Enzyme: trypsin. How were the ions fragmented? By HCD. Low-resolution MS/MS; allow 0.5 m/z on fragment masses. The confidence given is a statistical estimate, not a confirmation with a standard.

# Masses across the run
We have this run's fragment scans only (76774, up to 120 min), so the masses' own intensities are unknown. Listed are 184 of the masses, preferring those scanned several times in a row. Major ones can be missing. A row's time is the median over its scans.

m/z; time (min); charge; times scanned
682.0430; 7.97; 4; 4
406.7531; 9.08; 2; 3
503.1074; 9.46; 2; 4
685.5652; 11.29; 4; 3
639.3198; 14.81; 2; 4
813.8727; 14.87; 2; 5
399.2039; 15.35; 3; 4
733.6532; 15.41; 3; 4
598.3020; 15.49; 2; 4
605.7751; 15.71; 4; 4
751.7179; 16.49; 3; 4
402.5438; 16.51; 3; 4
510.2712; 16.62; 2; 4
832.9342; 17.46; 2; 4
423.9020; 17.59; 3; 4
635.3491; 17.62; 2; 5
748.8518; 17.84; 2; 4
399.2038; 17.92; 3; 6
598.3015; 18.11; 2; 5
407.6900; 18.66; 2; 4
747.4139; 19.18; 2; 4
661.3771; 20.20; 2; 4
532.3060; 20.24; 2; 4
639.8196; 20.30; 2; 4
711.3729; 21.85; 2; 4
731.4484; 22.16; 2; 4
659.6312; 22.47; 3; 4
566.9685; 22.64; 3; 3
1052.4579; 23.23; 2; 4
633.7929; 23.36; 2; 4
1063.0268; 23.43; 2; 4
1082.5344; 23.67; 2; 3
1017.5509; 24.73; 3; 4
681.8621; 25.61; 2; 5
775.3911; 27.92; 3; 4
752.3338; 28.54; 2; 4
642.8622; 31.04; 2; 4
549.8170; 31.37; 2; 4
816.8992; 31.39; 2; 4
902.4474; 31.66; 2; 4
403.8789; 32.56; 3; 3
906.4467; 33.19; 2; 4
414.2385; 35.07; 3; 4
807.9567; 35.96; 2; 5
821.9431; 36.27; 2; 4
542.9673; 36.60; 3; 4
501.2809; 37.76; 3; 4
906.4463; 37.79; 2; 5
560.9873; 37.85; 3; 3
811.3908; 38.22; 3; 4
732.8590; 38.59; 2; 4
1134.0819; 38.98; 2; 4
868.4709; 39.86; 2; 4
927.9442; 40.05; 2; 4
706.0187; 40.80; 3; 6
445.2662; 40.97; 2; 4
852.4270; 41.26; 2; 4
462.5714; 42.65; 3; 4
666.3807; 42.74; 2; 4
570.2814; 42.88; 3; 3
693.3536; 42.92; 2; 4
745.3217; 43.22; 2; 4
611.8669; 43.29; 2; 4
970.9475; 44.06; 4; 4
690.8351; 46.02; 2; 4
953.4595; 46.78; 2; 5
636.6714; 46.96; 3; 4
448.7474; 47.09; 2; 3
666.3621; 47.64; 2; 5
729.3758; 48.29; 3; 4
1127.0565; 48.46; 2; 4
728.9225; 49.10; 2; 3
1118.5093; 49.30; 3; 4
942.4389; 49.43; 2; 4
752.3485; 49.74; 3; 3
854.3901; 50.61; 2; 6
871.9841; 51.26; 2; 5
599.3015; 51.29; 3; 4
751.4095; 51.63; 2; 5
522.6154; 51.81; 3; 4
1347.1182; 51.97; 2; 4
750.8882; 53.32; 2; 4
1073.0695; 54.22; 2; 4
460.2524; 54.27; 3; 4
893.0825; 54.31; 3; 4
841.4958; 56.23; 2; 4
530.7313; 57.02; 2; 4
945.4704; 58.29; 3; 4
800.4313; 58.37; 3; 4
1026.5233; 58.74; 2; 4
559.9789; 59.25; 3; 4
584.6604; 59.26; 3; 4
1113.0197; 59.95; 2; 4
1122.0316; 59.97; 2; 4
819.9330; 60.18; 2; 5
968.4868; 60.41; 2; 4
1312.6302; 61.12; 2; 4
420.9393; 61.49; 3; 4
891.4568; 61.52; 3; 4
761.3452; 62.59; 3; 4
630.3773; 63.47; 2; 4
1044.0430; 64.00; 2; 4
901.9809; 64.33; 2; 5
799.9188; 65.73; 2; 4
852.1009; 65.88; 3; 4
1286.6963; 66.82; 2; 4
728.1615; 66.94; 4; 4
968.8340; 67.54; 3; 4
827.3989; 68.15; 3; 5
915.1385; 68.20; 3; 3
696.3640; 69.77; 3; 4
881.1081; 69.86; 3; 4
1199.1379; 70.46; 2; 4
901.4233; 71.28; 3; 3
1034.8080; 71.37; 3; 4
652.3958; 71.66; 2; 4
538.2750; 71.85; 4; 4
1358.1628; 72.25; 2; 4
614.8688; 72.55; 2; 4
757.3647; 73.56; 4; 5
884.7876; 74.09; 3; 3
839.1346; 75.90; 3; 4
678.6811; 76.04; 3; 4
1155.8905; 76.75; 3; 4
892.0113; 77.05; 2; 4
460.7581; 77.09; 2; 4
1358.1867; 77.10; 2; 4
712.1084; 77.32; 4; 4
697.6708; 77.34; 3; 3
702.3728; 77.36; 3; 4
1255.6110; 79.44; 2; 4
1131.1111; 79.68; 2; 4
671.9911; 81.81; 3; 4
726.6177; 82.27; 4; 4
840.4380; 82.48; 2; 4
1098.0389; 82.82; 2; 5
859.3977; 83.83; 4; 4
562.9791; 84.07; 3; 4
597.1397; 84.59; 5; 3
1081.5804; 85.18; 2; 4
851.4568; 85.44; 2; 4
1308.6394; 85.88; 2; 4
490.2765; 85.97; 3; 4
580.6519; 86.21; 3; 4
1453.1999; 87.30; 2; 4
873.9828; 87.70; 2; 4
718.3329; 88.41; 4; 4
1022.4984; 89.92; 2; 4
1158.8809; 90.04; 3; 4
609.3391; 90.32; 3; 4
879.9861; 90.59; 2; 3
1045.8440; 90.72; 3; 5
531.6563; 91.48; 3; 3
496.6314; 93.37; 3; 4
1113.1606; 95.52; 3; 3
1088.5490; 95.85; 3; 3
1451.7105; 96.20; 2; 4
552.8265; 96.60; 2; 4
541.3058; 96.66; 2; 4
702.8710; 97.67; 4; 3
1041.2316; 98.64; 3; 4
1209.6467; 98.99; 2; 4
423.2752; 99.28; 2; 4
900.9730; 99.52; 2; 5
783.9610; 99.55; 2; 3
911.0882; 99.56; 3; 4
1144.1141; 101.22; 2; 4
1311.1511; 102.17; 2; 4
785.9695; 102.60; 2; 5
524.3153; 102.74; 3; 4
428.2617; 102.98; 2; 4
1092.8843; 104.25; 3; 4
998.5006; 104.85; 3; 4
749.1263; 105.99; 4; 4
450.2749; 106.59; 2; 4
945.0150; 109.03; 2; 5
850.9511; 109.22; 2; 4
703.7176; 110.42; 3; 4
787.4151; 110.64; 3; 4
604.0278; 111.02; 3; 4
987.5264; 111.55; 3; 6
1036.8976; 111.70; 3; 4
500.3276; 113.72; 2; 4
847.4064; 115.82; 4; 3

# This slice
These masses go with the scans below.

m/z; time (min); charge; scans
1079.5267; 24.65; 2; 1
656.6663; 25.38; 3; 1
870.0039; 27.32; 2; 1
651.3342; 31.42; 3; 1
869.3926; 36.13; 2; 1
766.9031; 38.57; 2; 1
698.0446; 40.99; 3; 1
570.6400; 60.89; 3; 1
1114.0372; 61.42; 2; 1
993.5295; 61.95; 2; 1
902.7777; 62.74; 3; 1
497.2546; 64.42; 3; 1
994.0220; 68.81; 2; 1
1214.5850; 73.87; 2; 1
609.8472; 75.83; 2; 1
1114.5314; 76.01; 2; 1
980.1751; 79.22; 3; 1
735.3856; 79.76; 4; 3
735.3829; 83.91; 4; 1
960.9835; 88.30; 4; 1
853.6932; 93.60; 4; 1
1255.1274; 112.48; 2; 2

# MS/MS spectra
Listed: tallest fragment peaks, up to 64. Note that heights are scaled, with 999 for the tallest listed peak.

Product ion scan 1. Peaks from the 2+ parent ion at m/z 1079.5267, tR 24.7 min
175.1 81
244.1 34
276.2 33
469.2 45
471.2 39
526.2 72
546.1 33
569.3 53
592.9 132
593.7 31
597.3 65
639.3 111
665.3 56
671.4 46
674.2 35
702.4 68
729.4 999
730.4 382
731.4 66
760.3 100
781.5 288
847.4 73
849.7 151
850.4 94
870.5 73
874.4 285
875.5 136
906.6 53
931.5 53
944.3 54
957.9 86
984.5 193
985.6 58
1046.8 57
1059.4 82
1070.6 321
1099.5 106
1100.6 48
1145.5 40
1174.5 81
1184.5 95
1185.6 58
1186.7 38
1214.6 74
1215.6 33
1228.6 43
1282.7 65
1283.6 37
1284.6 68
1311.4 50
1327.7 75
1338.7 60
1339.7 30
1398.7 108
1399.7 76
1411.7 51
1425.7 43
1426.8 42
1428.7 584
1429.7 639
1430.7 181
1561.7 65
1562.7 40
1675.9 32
What each peak is: 175.1: y1, 244.1: b3, 276.2: y2, 526.2: y4, 569.3: a6, 597.3: b6, 639.3: y5, 760.3: b7, 781.5: y13(2+), 847.4: y7, 850.4: y14(2+), 944.3: b9, 957.9: y16(2+), 984.5: y8, 985.6: y8 isotope, 1059.4: b10, 1070.6: p-H2O(2+), 1099.5: y9, 1100.6: y9 isotope, 1174.5: b11, 1214.6: y10, 1215.6: y10 isotope, 1311.4: b12, 1327.7: y11, 1398.7: y12, 1399.7: y12 isotope, 1561.7: y13, 1562.7: y13 isotope
Likeliest peptide: SGVTDHYALDDHHALHLTR (secure, 99%)

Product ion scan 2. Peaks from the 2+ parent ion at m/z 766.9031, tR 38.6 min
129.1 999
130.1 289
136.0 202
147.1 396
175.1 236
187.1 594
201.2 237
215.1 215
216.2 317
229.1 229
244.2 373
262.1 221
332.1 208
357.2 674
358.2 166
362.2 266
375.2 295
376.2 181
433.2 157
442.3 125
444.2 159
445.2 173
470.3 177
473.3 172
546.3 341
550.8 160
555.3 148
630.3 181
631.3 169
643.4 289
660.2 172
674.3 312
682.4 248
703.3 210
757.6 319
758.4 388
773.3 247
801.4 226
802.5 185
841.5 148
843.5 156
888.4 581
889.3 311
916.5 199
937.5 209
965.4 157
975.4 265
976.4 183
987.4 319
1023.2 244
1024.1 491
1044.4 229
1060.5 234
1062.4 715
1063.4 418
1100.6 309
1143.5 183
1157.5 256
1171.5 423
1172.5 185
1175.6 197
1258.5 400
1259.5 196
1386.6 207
What each peak is: 129.1: y1-H2O, 147.1: y1, 201.2: a2 or y2-NH3, 229.1: b2, 332.1: y3, 357.2: b3, 358.2: b3 isotope, 442.3: a4, 445.2: y4, 470.3: b4, 546.3: y5, 643.4: y12-H2O(2+), 674.3: y6, 757.6: p-H2O(2+), 773.3: y7, 888.4: y8, 889.3: y8 isotope, 975.4: y9, 976.4: y9 isotope, 1044.4: y10-H2O, 1062.4: y10, 1063.4: y10 isotope, 1175.6: y11
Likeliest peptide: IDQLSSDVQTLNAK as its M+1 isotope (probable, 90%)

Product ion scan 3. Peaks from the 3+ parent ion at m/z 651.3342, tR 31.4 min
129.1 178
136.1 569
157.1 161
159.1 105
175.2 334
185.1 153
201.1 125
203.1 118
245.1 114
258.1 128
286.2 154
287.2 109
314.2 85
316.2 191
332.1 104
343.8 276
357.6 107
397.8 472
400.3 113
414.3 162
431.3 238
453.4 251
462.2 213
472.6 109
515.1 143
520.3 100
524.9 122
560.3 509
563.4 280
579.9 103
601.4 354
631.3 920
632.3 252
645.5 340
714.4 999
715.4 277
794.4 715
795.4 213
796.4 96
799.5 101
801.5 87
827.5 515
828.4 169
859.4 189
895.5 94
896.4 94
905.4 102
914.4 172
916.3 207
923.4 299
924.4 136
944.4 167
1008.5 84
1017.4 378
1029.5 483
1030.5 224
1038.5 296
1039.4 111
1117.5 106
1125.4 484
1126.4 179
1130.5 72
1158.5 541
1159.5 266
What each peak is: 136.1: imm. Y, 157.1: y1-H2O, 175.2: y1, 203.1: b2, 286.2: y2-NH3, 316.2: y5(2+), 357.6: b6(2+), 397.8: y6(2+), 414.3: b7(2+) or y3-NH3, 431.3: y3, 462.2: y7(2+), 515.1: b9(2+), 560.3: y4, 563.4: y9(2+), 579.9: b10(2+), 601.4: b5, 631.3: y5, 632.3: y5 isotope, 645.5: p-H2O(3+), 714.4: b6, 715.4: b6 isotope, 794.4: y6, 795.4: y6 isotope, 799.5: a7, 827.5: b7, 828.4: b7 isotope, 905.4: y7-H2O, 914.4: b8, 923.4: y7, 924.4: y7 isotope, 1029.5: b9, 1030.5: b9 isotope, 1038.5: y8, 1039.4: y8 isotope, 1125.4: y9, 1126.4: y9 isotope, 1130.5: a10, 1158.5: b10, 1159.5: b10 isotope
Likeliest peptide: AMRELLLSDEYAEQKR (secure, 99%)

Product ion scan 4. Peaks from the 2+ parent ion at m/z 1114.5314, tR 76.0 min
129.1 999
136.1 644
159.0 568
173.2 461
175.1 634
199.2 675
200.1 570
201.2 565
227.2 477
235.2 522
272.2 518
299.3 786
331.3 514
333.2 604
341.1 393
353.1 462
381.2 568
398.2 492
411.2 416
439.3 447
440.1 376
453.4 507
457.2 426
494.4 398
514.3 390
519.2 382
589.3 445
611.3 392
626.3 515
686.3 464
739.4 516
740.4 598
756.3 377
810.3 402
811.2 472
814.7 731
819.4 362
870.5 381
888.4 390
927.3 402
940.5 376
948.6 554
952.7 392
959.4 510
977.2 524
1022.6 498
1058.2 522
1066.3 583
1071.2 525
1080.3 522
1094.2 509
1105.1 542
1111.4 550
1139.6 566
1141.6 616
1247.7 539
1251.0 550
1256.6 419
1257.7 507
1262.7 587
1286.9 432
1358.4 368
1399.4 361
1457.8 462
What each peak is: 136.1: imm. Y, 175.1: y1, 299.3: b3, 333.2: y3, 381.2: b4-NH3, 398.2: b4, 519.2: y5, 739.4: y7, 1141.6: y11, 1256.6: y12
Likeliest peptide: QAVVSAQ[+0.9840]SSLDAMEAGYSVGTR (outside chance, 35%)

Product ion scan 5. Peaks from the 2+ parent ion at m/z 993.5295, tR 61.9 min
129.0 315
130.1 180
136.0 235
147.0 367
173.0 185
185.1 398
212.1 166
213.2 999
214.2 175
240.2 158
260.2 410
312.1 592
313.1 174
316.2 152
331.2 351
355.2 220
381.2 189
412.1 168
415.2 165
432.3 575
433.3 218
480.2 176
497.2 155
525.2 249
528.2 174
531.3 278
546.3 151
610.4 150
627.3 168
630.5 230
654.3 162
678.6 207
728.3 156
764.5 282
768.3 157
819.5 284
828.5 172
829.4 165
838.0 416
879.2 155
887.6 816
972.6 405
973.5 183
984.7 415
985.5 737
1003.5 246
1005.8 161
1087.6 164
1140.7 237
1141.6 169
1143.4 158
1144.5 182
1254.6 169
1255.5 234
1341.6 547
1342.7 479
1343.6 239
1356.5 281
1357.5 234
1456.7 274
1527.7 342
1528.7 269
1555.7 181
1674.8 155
What each peak is: 129.0: y1-H2O, 147.0: y1, 185.1: a2, 213.2: b2, 260.2: y2, 312.1: b3, 331.2: y3, 415.2: y4-NH3, 432.3: y4, 433.3: y4 isotope, 528.2: b5-H2O, 531.3: y5, 546.3: b5, 627.3: b6-H2O, 630.5: y6, 728.3: b13(2+) or y7-NH3, 764.5: y14(2+), 828.5: b8-H2O or b15(2+), 838.0: y15(2+), 887.6: y16(2+), 984.7: p-H2O(2+), 1003.5: y9, 1140.7: y10, 1141.6: y10 isotope, 1254.6: y11, 1341.6: y12, 1342.7: y12 isotope, 1356.5: b12, 1357.5: b12 isotope, 1527.7: y14, 1528.7: y14 isotope, 1674.8: y15
Likeliest peptide: IVVFSVSNHEEDVVTALK (secure, 99%)

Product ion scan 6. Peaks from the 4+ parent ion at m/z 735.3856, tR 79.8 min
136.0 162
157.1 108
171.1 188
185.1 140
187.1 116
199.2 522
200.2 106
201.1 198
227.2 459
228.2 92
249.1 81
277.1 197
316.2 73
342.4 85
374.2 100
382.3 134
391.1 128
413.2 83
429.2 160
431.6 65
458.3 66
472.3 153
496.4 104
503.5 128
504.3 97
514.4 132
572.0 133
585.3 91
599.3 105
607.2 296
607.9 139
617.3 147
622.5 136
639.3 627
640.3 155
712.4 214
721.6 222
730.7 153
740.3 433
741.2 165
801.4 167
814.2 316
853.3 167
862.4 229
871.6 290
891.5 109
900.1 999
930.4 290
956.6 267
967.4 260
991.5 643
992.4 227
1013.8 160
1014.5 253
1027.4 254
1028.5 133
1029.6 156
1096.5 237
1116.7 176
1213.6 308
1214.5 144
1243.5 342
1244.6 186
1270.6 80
What each peak is: 157.1: y1-H2O, 316.2: y5(2+), 514.4: b9(2+), 572.0: y9(2+), 599.3: b5, 712.4: b6, 740.3: b14-H2O(2+), 814.2: y14(2+) or b15(2+), 871.6: y15(2+), 900.1: y16(2+), 956.6: y17(2+), 1014.5: y18(2+), 1027.4: b9, 1028.5: b9 isotope, 1029.6: y8
Likeliest peptide: VNRDNISLDLGN[+0.9840]NAEAVILREDMLPR (uncertain, 60%); VNRDNISLDLGNN[+0.9840]AEAVILREDMLPR (outside chance, 30%); VNRDNISLDLGNNAEAVILREDMLPR as its M+1 isotope (outside chance, 5%)

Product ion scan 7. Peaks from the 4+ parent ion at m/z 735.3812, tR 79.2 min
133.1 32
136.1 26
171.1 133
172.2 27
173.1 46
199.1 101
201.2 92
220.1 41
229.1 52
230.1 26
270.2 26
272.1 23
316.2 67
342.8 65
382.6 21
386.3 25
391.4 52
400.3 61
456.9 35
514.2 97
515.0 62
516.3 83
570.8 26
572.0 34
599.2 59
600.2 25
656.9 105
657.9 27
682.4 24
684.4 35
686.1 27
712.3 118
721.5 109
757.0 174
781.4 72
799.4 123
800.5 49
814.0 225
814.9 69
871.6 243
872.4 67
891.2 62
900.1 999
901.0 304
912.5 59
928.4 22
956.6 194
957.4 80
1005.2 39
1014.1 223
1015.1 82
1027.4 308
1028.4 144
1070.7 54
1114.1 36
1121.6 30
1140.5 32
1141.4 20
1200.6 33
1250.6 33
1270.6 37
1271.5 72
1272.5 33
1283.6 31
What each peak is: 272.1: y2, 316.2: y5(2+), 400.3: b7(2+), 456.9: b8(2+), 514.2: b9(2+), 516.3: y4, 570.8: b10(2+), 572.0: y9(2+), 599.2: b5, 600.2: b5 isotope, 656.9: b12(2+) or y11(2+), 712.3: b6, 721.5: y12(2+), 757.0: y13(2+), 781.4: b7-H2O, 799.4: b7, 800.5: b7 isotope, 814.0: b15(2+) or y14(2+), 871.6: y15(2+), 900.1: y16(2+), 912.5: b8, 956.6: y17(2+), 1014.1: y18(2+), 1027.4: b9, 1028.4: b9 isotope, 1070.7: y19(2+), 1114.1: y20(2+), 1140.5: b10, 1141.4: b10 isotope
Likeliest peptide: VNRDNISLDLGN[+0.9840]NAEAVILREDMLPR (favoured, 65%); VNRDNISLDLGNN[+0.9840]AEAVILREDMLPR (outside chance, 30%)

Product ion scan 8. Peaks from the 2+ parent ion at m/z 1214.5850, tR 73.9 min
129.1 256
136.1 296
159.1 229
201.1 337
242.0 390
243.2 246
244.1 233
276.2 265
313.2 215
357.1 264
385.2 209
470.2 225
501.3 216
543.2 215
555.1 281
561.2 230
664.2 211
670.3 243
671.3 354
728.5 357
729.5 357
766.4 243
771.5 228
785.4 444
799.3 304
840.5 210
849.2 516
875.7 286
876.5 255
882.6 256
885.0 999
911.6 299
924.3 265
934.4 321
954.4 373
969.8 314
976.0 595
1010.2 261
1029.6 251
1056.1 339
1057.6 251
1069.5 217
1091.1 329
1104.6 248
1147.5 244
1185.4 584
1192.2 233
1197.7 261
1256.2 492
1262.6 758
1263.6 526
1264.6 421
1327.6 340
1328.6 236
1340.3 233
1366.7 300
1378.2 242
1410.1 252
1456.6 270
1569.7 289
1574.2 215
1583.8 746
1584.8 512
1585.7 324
What each peak is: 276.2: y3, 543.2: b4 or y6-H2O, 561.2: y6, 664.2: b11(2+), 671.3: b5, 785.4: b13(2+), 799.3: b6, 885.0: b15(2+), 934.4: b16(2+), 1185.4: b9, 1327.6: b11, 1328.6: b11 isotope, 1456.6: b12, 1569.7: b13
Likeliest peptide: ERQEQQEQEAAELQAVTAIAEG (secure, 99%)

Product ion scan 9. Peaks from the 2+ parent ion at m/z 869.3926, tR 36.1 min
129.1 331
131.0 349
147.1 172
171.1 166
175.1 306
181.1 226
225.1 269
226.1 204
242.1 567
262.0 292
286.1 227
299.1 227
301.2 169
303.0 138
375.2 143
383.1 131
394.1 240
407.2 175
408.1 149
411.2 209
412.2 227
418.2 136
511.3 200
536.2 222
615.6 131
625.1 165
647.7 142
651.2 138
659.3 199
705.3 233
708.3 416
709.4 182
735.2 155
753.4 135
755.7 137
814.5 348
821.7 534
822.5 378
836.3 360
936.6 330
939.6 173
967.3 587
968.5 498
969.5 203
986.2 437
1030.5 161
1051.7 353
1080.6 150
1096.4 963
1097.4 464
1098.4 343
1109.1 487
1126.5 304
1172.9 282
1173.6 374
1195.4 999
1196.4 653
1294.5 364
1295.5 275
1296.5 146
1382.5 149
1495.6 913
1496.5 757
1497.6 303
What each peak is: 175.1: y1, 225.1: b2-NH3, 242.1: b2, 299.1: b3, 407.2: y3, 536.2: y4, 651.2: y5, 708.3: y6, 709.4: y6 isotope, 753.4: b8-NH3, 1030.5: b10, 1097.4: y9, 1098.4: y9 isotope, 1382.5: y12
Likeliest peptide: IQGGSVVEMQ[+0.9840]GDEMTR (outside chance, 30%); IQGGSVVEMQGDEMTR as its M+1 isotope (outside chance, 5%)

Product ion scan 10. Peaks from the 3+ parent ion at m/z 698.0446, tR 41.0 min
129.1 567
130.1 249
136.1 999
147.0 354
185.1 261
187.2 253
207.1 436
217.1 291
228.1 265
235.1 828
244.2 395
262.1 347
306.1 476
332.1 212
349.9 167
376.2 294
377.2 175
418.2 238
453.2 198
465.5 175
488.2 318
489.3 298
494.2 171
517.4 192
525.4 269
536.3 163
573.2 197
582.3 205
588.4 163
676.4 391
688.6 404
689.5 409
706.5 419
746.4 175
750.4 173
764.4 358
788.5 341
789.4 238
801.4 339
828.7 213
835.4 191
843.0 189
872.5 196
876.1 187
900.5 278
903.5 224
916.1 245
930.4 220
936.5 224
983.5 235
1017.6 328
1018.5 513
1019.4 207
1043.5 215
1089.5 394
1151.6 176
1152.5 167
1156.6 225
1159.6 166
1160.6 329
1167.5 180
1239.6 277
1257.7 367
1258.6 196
What each peak is: 136.1: imm. Y, 262.1: y2, 349.9: y6(2+), 418.2: y7(2+), 488.2: y4, 494.2: b4, 525.4: y9(2+), 582.3: y10(2+), 746.4: b13(2+), 835.4: y7, 916.1: b16(2+), 930.4: b8, 936.5: y8, 1043.5: b9, 1156.6: b10, 1257.7: b11, 1258.6: b11 isotope
Likeliest peptide: YSSRPPEILLTHPLPESR (secure, 98%)

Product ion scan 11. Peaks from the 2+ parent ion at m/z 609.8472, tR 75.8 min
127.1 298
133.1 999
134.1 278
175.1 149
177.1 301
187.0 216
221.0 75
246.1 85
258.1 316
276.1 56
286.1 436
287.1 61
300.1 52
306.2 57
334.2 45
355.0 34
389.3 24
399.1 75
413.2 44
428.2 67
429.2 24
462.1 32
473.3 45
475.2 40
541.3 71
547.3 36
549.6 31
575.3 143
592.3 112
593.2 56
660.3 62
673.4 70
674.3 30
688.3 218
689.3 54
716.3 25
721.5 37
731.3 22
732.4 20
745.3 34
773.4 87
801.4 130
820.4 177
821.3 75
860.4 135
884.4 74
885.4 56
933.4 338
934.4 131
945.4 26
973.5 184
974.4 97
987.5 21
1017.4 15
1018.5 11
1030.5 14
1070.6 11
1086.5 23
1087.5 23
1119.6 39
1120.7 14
What each peak is: 133.1: y2, 246.1: y3, 258.1: a2, 286.1: b2, 399.1: b3, 673.4: y7, 674.3: b5, 731.3: b6, 820.4: y8, 821.3: y8 isotope, 860.4: b7, 933.4: y9, 934.4: y9 isotope, 973.5: b8, 974.4: b8 isotope, 1086.5: b9, 1119.6: y10, 1120.7: y10 isotope
Likeliest peptide: VWIFKGEILGG (secure, 99%)

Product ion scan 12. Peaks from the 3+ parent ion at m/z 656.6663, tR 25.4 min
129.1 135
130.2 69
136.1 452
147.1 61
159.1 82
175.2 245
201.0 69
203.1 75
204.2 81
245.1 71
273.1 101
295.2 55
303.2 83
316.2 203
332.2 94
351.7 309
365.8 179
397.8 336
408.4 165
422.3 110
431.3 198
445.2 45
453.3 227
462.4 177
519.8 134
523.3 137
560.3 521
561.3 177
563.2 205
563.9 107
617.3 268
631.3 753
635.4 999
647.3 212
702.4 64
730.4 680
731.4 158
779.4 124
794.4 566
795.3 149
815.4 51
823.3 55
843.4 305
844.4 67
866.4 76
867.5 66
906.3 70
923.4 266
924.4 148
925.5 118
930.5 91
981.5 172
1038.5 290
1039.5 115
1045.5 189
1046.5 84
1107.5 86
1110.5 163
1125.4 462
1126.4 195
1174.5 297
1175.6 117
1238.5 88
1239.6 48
Compared with scan 3, the neutral mass is about 16.00 Da heavier. Shared peaks include scan 3's y5(2+), y6, y6(2+), y7, y7(2+), y8, y9 and y9(2+). Moved by the same mass, divided by the ion's charge: scan 3's b5 to 617.3, b6 to 730.4, b6(2+) to 365.8, b7 to 843.4, b8 to 930.5.
What each peak is: 136.1: imm. Y, 175.2: y1, 201.0: b2-H2O, 303.2: y2, 316.2: y5(2+), 365.8: b6(2+), 397.8: y6(2+), 422.3: b7(2+), 431.3: y3, 462.4: y7(2+), 519.8: y8(2+), 523.3: b9(2+), 560.3: y4, 561.3: y4 isotope, 563.2: y9(2+), 617.3: b5, 631.3: y5, 702.4: a6, 730.4: b6, 731.4: b6 isotope, 794.4: y6, 795.3: y6 isotope, 815.4: a7, 843.4: b7, 844.4: b7 isotope, 866.4: y14-H2O(2+), 906.3: y7-NH3, 923.4: y7, 924.4: y7 isotope, 930.5: b8, 1038.5: y8, 1039.5: y8 isotope, 1045.5: b9, 1046.5: b9 isotope, 1107.5: y9-H2O, 1125.4: y9, 1126.4: y9 isotope, 1174.5: b10, 1175.6: b10 isotope, 1238.5: y10, 1239.6: y10 isotope
Likeliest peptide: AM[+15.9949]RELLLSDEYAEQKR (secure, 99%)

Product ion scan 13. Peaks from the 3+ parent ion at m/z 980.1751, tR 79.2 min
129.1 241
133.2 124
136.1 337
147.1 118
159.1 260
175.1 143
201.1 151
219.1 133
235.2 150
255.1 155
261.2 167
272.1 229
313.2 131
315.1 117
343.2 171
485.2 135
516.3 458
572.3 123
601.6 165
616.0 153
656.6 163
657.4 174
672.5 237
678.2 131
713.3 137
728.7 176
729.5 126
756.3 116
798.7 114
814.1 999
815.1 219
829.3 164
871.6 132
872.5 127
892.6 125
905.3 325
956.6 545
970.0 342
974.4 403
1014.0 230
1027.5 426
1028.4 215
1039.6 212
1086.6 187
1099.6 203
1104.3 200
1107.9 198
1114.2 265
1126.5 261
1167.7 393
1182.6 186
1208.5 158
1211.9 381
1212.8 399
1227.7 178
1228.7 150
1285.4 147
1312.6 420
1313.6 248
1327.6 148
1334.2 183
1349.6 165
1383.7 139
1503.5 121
What each peak is: 175.1: y1, 255.1: y2-NH3, 272.1: y2, 485.2: b4, 516.3: y4, 814.1: y14(2+) or b15(2+), 871.6: y15(2+), 956.6: y17(2+), 974.4: p-H2O(3+), 1014.0: y18(2+), 1027.5: b9, 1028.4: b9 isotope, 1114.2: y20(2+), 1211.9: b22(2+), 1227.7: y22(2+), 1285.4: y23(2+), 1312.6: b12 or y11, 1334.2: b24(2+)
Likeliest peptide: VNRDNISLDLGN[+0.9840]NAEAVILREDMLPR (uncertain, 50%)

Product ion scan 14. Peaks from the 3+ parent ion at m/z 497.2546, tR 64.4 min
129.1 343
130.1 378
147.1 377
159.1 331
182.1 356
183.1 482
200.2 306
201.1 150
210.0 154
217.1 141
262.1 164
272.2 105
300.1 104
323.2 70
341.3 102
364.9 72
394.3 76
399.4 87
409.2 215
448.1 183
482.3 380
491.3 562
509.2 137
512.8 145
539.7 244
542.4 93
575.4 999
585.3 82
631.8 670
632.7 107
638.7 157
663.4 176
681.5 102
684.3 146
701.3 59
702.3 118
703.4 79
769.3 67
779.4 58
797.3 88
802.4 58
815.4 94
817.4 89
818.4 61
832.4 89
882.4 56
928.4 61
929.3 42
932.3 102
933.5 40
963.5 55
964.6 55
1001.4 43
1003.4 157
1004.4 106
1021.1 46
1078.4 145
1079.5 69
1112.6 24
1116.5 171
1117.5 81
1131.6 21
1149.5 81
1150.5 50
What each peak is: 129.1: y1-H2O, 147.1: y1, 159.1: imm. W, 200.2: a2, 210.0: b2-H2O, 262.1: y2, 323.2: b3-H2O, 341.3: b3, 394.3: b4-H2O, 448.1: y3, 482.3: y7(2+), 491.3: p-H2O(3+), 509.2: b5-H2O, 512.8: b9-H2O(2+), 539.7: y8(2+), 575.4: y9(2+), 631.8: y10(2+), 663.4: b11-H2O(2+), 681.5: y11(2+), 701.3: y5-H2O, 702.3: y5-NH3, 815.4: y6-NH3, 832.4: y6, 963.5: y7, 1078.4: y8, 1079.5: y8 isotope, 1149.5: y9, 1150.5: y9 isotope
Likeliest peptide: QVIADMLRDWDK (secure, 99%)

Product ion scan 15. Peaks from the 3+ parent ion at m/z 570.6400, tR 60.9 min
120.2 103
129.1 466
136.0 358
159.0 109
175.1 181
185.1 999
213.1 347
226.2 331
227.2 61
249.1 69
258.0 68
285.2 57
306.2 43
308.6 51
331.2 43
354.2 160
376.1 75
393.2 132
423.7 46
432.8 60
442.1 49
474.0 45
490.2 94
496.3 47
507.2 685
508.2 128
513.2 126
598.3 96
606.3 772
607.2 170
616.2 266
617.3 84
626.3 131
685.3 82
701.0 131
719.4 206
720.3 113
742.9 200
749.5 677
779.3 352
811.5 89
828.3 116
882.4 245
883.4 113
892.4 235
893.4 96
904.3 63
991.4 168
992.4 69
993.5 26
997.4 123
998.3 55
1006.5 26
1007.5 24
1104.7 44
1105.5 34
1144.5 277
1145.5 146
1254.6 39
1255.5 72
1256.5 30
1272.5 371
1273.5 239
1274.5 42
What each peak is: 120.2: imm. F, 136.0: imm. Y, 175.1: y1, 185.1: a2, 213.1: b2, 306.2: y2, 376.1: y3-NH3, 393.2: y3, 432.8: y7-H2O(2+), 490.2: y4-NH3 or y8-H2O(2+), 496.3: b8(2+), 507.2: y4, 508.2: y4 isotope, 606.3: y5, 607.2: y5 isotope, 701.0: y11(2+), 719.4: y6, 720.3: y6 isotope, 749.5: y12(2+), 828.3: b7, 882.4: y7, 883.4: y7 isotope, 991.4: b8, 992.4: b8 isotope, 997.4: y8, 998.3: y8 isotope, 1104.7: b9, 1105.5: b9 isotope, 1144.5: y9, 1145.5: y9 isotope, 1254.6: y10-H2O, 1255.5: y10-NH3, 1256.5: y10-NH3 isotope, 1272.5: y10, 1273.5: y10 isotope
Likeliest peptide: LVPKQFDYLVNSMR (secure, 99%)

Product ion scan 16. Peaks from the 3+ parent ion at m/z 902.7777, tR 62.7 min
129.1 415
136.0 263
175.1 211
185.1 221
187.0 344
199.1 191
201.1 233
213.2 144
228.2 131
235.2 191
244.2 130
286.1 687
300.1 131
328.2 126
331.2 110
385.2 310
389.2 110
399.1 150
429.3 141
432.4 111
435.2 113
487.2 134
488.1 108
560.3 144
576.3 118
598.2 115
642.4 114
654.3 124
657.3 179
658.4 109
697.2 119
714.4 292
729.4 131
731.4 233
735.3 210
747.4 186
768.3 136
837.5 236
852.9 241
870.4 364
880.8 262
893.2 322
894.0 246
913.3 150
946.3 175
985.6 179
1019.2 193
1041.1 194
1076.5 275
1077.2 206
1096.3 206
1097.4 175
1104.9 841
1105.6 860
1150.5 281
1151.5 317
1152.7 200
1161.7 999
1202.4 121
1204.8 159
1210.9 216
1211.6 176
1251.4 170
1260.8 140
What each peak is: 129.1: y1-H2O, 187.0: b2, 286.1: b3, 385.2: b4, 389.2: y3, 729.4: y6-H2O, 731.4: y12(2+), 747.4: y6, 837.5: y14(2+), 1019.2: y17(2+), 1076.5: y18(2+), 1104.9: y19(2+), 1150.5: b21-H2O(2+), 1161.7: y9 or y20(2+), 1210.9: y21(2+), 1260.8: y22(2+)
Likeliest peptide: GEVVLGDEFSPDGSRLWDKETLEK (secure, 99%)

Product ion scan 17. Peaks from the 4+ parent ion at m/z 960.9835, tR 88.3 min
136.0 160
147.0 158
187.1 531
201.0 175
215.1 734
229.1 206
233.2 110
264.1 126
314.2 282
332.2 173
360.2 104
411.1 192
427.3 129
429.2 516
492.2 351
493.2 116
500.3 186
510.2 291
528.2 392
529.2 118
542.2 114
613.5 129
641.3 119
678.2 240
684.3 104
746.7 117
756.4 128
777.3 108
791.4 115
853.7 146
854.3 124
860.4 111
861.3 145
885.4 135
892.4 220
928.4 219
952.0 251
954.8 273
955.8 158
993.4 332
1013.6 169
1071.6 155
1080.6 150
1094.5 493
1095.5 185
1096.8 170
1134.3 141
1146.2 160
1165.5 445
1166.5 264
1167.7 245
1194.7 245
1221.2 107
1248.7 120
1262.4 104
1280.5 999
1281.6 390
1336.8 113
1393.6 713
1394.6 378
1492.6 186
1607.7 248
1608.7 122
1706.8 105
What each peak is: 147.0: y1, 201.0: b2, 215.1: b4(2+), 314.2: b3, 411.1: b4-H2O, 429.2: b4, 528.2: b9(2+), 952.0: y15(2+), 1262.4: b23(2+), 1336.8: y23(2+), 1393.6: y24(2+), 1492.6: b13, 1607.7: b14, 1608.7: b14 isotope, 1706.8: y29(2+)
Likeliest peptide: SILDNLRNEIARPDASTAELIETLFTFM[+15.9949]DEDRK as its M+1 isotope (favoured, 80%)

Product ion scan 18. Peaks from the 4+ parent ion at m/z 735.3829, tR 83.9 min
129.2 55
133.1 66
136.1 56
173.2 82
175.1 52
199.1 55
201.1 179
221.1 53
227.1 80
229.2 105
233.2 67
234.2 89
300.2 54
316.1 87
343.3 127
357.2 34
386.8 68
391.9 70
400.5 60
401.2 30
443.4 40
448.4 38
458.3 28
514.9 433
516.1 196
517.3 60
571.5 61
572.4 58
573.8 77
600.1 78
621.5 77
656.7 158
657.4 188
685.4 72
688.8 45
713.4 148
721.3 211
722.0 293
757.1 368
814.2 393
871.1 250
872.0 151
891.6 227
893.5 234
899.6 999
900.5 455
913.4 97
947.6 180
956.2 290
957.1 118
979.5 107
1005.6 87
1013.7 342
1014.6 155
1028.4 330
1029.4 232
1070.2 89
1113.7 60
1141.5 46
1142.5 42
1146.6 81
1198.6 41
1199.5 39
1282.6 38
What each peak is: 175.1: y1, 316.1: y5(2+), 343.3: a3, 357.2: b6(2+), 514.9: b9(2+), 621.5: y10(2+), 656.7: b12(2+) or y11(2+), 685.4: a6, 713.4: b6, 757.1: y13(2+), 814.2: y14(2+) or b15(2+), 871.1: y15(2+), 899.6: y16(2+), 913.4: b8, 956.2: y17(2+), 1013.7: y18(2+), 1028.4: b9, 1070.2: y19(2+), 1113.7: y20(2+), 1141.5: b10, 1198.6: b11
Likeliest peptide: VN[+0.9840]RDNISLDLGNNAEAVILREDMLPR (uncertain, 50%); VNRDN[+0.9840]ISLDLGNNAEAVILREDMLPR (uncertain, 45%)

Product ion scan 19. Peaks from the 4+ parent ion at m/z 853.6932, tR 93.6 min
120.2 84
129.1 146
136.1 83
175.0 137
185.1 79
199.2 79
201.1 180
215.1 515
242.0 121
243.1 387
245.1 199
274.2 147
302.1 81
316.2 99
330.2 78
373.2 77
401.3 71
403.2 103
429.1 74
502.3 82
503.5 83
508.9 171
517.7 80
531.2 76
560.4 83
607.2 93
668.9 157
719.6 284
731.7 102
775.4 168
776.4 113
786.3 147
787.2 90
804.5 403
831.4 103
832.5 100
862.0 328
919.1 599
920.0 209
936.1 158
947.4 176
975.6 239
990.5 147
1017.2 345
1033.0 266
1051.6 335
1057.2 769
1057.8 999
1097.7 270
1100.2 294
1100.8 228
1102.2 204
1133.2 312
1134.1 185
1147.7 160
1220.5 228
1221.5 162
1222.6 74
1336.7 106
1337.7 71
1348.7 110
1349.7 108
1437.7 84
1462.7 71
What each peak is: 120.2: imm. F, 136.1: imm. Y, 175.0: y1, 201.1: y3(2+), 215.1: a2, 243.1: b2, 302.1: a3, 330.2: b3, 401.3: y3, 517.7: b9(2+), 607.2: b5, 668.9: y12(2+), 719.6: y13(2+), 775.4: y6, 804.5: y15(2+), 862.0: y16(2+), 919.1: y17(2+), 936.1: y26(3+), 947.4: y8, 975.6: y18(2+), 990.5: y27(3+), 1033.0: y19(2+), 1057.2: y29(3+), 1097.7: y20(2+), 1100.2: y30(3+), 1133.2: y21(2+), 1147.7: b10, 1336.7: y12, 1437.7: y13, 1462.7: b13
Likeliest peptide: LESNYLRGTIAEDLNDGLTGGFKGDNFLLIR (secure, 99%)

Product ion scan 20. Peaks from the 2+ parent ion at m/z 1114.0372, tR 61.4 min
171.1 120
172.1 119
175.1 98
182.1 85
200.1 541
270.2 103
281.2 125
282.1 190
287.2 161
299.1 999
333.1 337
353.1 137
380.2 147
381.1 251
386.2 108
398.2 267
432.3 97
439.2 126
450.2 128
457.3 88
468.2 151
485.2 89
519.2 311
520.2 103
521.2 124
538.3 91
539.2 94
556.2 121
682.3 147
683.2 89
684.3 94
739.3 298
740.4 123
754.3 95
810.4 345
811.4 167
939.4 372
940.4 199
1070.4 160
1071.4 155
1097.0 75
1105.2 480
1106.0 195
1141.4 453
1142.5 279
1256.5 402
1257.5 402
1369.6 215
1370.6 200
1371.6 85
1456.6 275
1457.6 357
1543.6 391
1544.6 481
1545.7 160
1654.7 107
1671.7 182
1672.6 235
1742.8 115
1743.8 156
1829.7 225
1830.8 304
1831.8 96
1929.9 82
What each peak is: 175.1: y1, 182.1: b2-H2O, 200.1: b2, 281.2: b3-H2O, 282.1: b3-NH3, 299.1: b3, 333.1: y3, 380.2: b4-H2O, 381.1: b4-NH3, 398.2: b4, 432.3: y4, 457.3: a5, 468.2: b5-NH3, 485.2: b5, 519.2: y5, 520.2: y5 isotope, 538.3: b6-H2O, 539.2: b6-NH3, 556.2: b6, 682.3: y6, 684.3: b7, 739.3: y7, 740.4: y7 isotope, 754.3: b8-NH3, 810.4: y8, 811.4: y8 isotope, 939.4: y9, 940.4: y9 isotope, 1070.4: y10, 1105.2: p-H2O(2+), 1106.0: p-NH3(2+), 1141.4: y11, 1142.5: y11 isotope, 1256.5: y12, 1369.6: y13, 1370.6: y13 isotope, 1456.6: y14, 1543.6: y15, 1654.7: y16-NH3, 1671.7: y16, 1742.8: y17, 1829.7: y18, 1830.8: y18 isotope
Likeliest peptide: QAVVSAQSSLDAMEAGYSVGTR (secure, 99%)

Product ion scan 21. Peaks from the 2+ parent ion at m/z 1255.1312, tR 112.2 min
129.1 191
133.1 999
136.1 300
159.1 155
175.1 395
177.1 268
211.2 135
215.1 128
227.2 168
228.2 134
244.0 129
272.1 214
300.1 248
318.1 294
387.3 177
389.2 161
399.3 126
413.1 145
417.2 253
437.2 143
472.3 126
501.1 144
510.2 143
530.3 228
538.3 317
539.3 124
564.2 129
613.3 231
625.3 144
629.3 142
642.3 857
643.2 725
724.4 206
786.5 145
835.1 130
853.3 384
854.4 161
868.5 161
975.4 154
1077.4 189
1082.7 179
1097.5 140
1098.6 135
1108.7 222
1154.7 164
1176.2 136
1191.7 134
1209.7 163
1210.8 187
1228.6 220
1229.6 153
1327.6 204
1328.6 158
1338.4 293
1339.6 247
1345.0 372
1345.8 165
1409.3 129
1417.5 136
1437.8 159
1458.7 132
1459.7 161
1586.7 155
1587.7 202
What each peak is: 136.1: imm. Y, 159.1: imm. W, 175.1: y1, 387.3: y3, 868.5: y7, 1097.5: y9, 1228.6: y10, 1229.6: y10 isotope, 1327.6: y11, 1328.6: y11 isotope, 1458.7: y12, 1586.7: y13
Likeliest peptide: FFPGYVLVQMVMNDASWHLVR (probable, 90%)

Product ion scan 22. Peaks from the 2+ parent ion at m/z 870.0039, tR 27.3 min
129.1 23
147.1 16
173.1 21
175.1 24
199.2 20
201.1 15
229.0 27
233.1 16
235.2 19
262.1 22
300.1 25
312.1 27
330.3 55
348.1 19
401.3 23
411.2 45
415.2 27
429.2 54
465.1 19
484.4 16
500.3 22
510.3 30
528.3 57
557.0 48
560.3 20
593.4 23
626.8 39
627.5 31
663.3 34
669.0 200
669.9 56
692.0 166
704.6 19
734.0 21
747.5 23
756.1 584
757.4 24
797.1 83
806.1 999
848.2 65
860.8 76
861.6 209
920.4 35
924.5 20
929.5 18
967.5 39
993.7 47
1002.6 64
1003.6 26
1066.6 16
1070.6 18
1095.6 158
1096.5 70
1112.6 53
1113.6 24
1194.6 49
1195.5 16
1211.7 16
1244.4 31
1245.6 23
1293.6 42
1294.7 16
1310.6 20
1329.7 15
What each peak is: 129.1: y1-H2O, 147.1: y1, 201.1: a2, 229.0: b2, 312.1: b3-H2O, 330.3: b3, 401.3: a4, 411.2: b4-H2O, 429.2: b4, 500.3: a5, 510.3: b5-H2O, 528.3: b5, 557.0: y9(2+), 756.1: y13(2+), 797.1: b14(2+), 1095.6: b10, 1096.5: b10 isotope, 1112.6: y9, 1113.6: y9 isotope
Likeliest peptide: LDTVVVPTNRPMIRK (secure, 99%)

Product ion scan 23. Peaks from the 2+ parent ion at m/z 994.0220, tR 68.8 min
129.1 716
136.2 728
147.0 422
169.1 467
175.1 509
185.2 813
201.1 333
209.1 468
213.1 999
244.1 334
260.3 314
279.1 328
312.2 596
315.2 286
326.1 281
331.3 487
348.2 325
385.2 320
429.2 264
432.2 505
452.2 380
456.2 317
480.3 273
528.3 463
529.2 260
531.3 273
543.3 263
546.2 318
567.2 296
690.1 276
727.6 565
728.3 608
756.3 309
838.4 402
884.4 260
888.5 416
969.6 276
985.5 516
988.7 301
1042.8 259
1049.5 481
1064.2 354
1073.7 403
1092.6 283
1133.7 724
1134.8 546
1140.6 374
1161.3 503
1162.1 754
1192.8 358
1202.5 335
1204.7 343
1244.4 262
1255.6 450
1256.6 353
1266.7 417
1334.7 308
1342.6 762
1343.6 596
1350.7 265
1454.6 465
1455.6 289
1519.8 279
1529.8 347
Against scan 5, the neutral mass is about 0.99 Da heavier. The peaks in common include scan 5's b5, y1, y2, y3, y4, y5, y10 and y15(2+).
What each peak is: 129.1: y1-H2O, 147.0: y1, 185.2: a2, 213.1: b2, 260.3: y2, 312.2: b3, 331.3: y3, 432.2: y4, 528.3: b5-H2O, 531.3: y5, 546.2: b5, 838.4: y15(2+), 1140.6: y10, 1255.6: y11, 1256.6: y11 isotope, 1342.6: y12, 1343.6: y12 isotope
Likeliest peptide: IVVFSVSN[+0.9840]HEEDVVTALK (secure, 98%)

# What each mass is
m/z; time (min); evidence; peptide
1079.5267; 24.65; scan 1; SGVTDHYALDDHHALHLTR
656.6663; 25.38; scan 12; AM[+15.9949]RELLLSDEYAEQKR
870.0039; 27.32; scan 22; LDTVVVPTNRPMIRK
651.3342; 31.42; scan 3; AMRELLLSDEYAEQKR
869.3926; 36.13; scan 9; IQGGSVVEMQ[+0.9840]GDEMTR (only a guess)
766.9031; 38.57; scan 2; IDQLSSDVQTLNAK as its M+1 isotope
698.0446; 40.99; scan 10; YSSRPPEILLTHPLPESR
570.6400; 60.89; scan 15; LVPKQFDYLVNSMR
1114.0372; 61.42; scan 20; QAVVSAQSSLDAMEAGYSVGTR
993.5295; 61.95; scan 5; IVVFSVSNHEEDVVTALK
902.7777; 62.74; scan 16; GEVVLGDEFSPDGSRLWDKETLEK
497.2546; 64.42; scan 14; QVIADMLRDWDK
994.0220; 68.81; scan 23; IVVFSVSN[+0.9840]HEEDVVTALK
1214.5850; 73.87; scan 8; ERQEQQEQEAAELQAVTAIAEG
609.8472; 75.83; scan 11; VWIFKGEILGG
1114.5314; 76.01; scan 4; QAVVSAQ[+0.9840]SSLDAMEAGYSVGTR (only a guess)
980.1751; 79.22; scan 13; VNRDNISLDLGN[+0.9840]NAEAVILREDMLPR (only a guess)
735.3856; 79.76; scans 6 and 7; VNRDNISLDLGN[+0.9840]NAEAVILREDMLPR (site uncertain)
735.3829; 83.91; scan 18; VN[+0.9840]RDNISLDLGNNAEAVILREDMLPR (site uncertain)
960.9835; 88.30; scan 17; SILDNLRNEIARPDASTAELIETLFTFM[+15.9949]DEDRK as its M+1 isotope (uncertain)
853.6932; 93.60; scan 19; LESNYLRGTIAEDLNDGLTGGFKGDNFLLIR
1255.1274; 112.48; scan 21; FFPGYVLVQMVMNDASWHLVR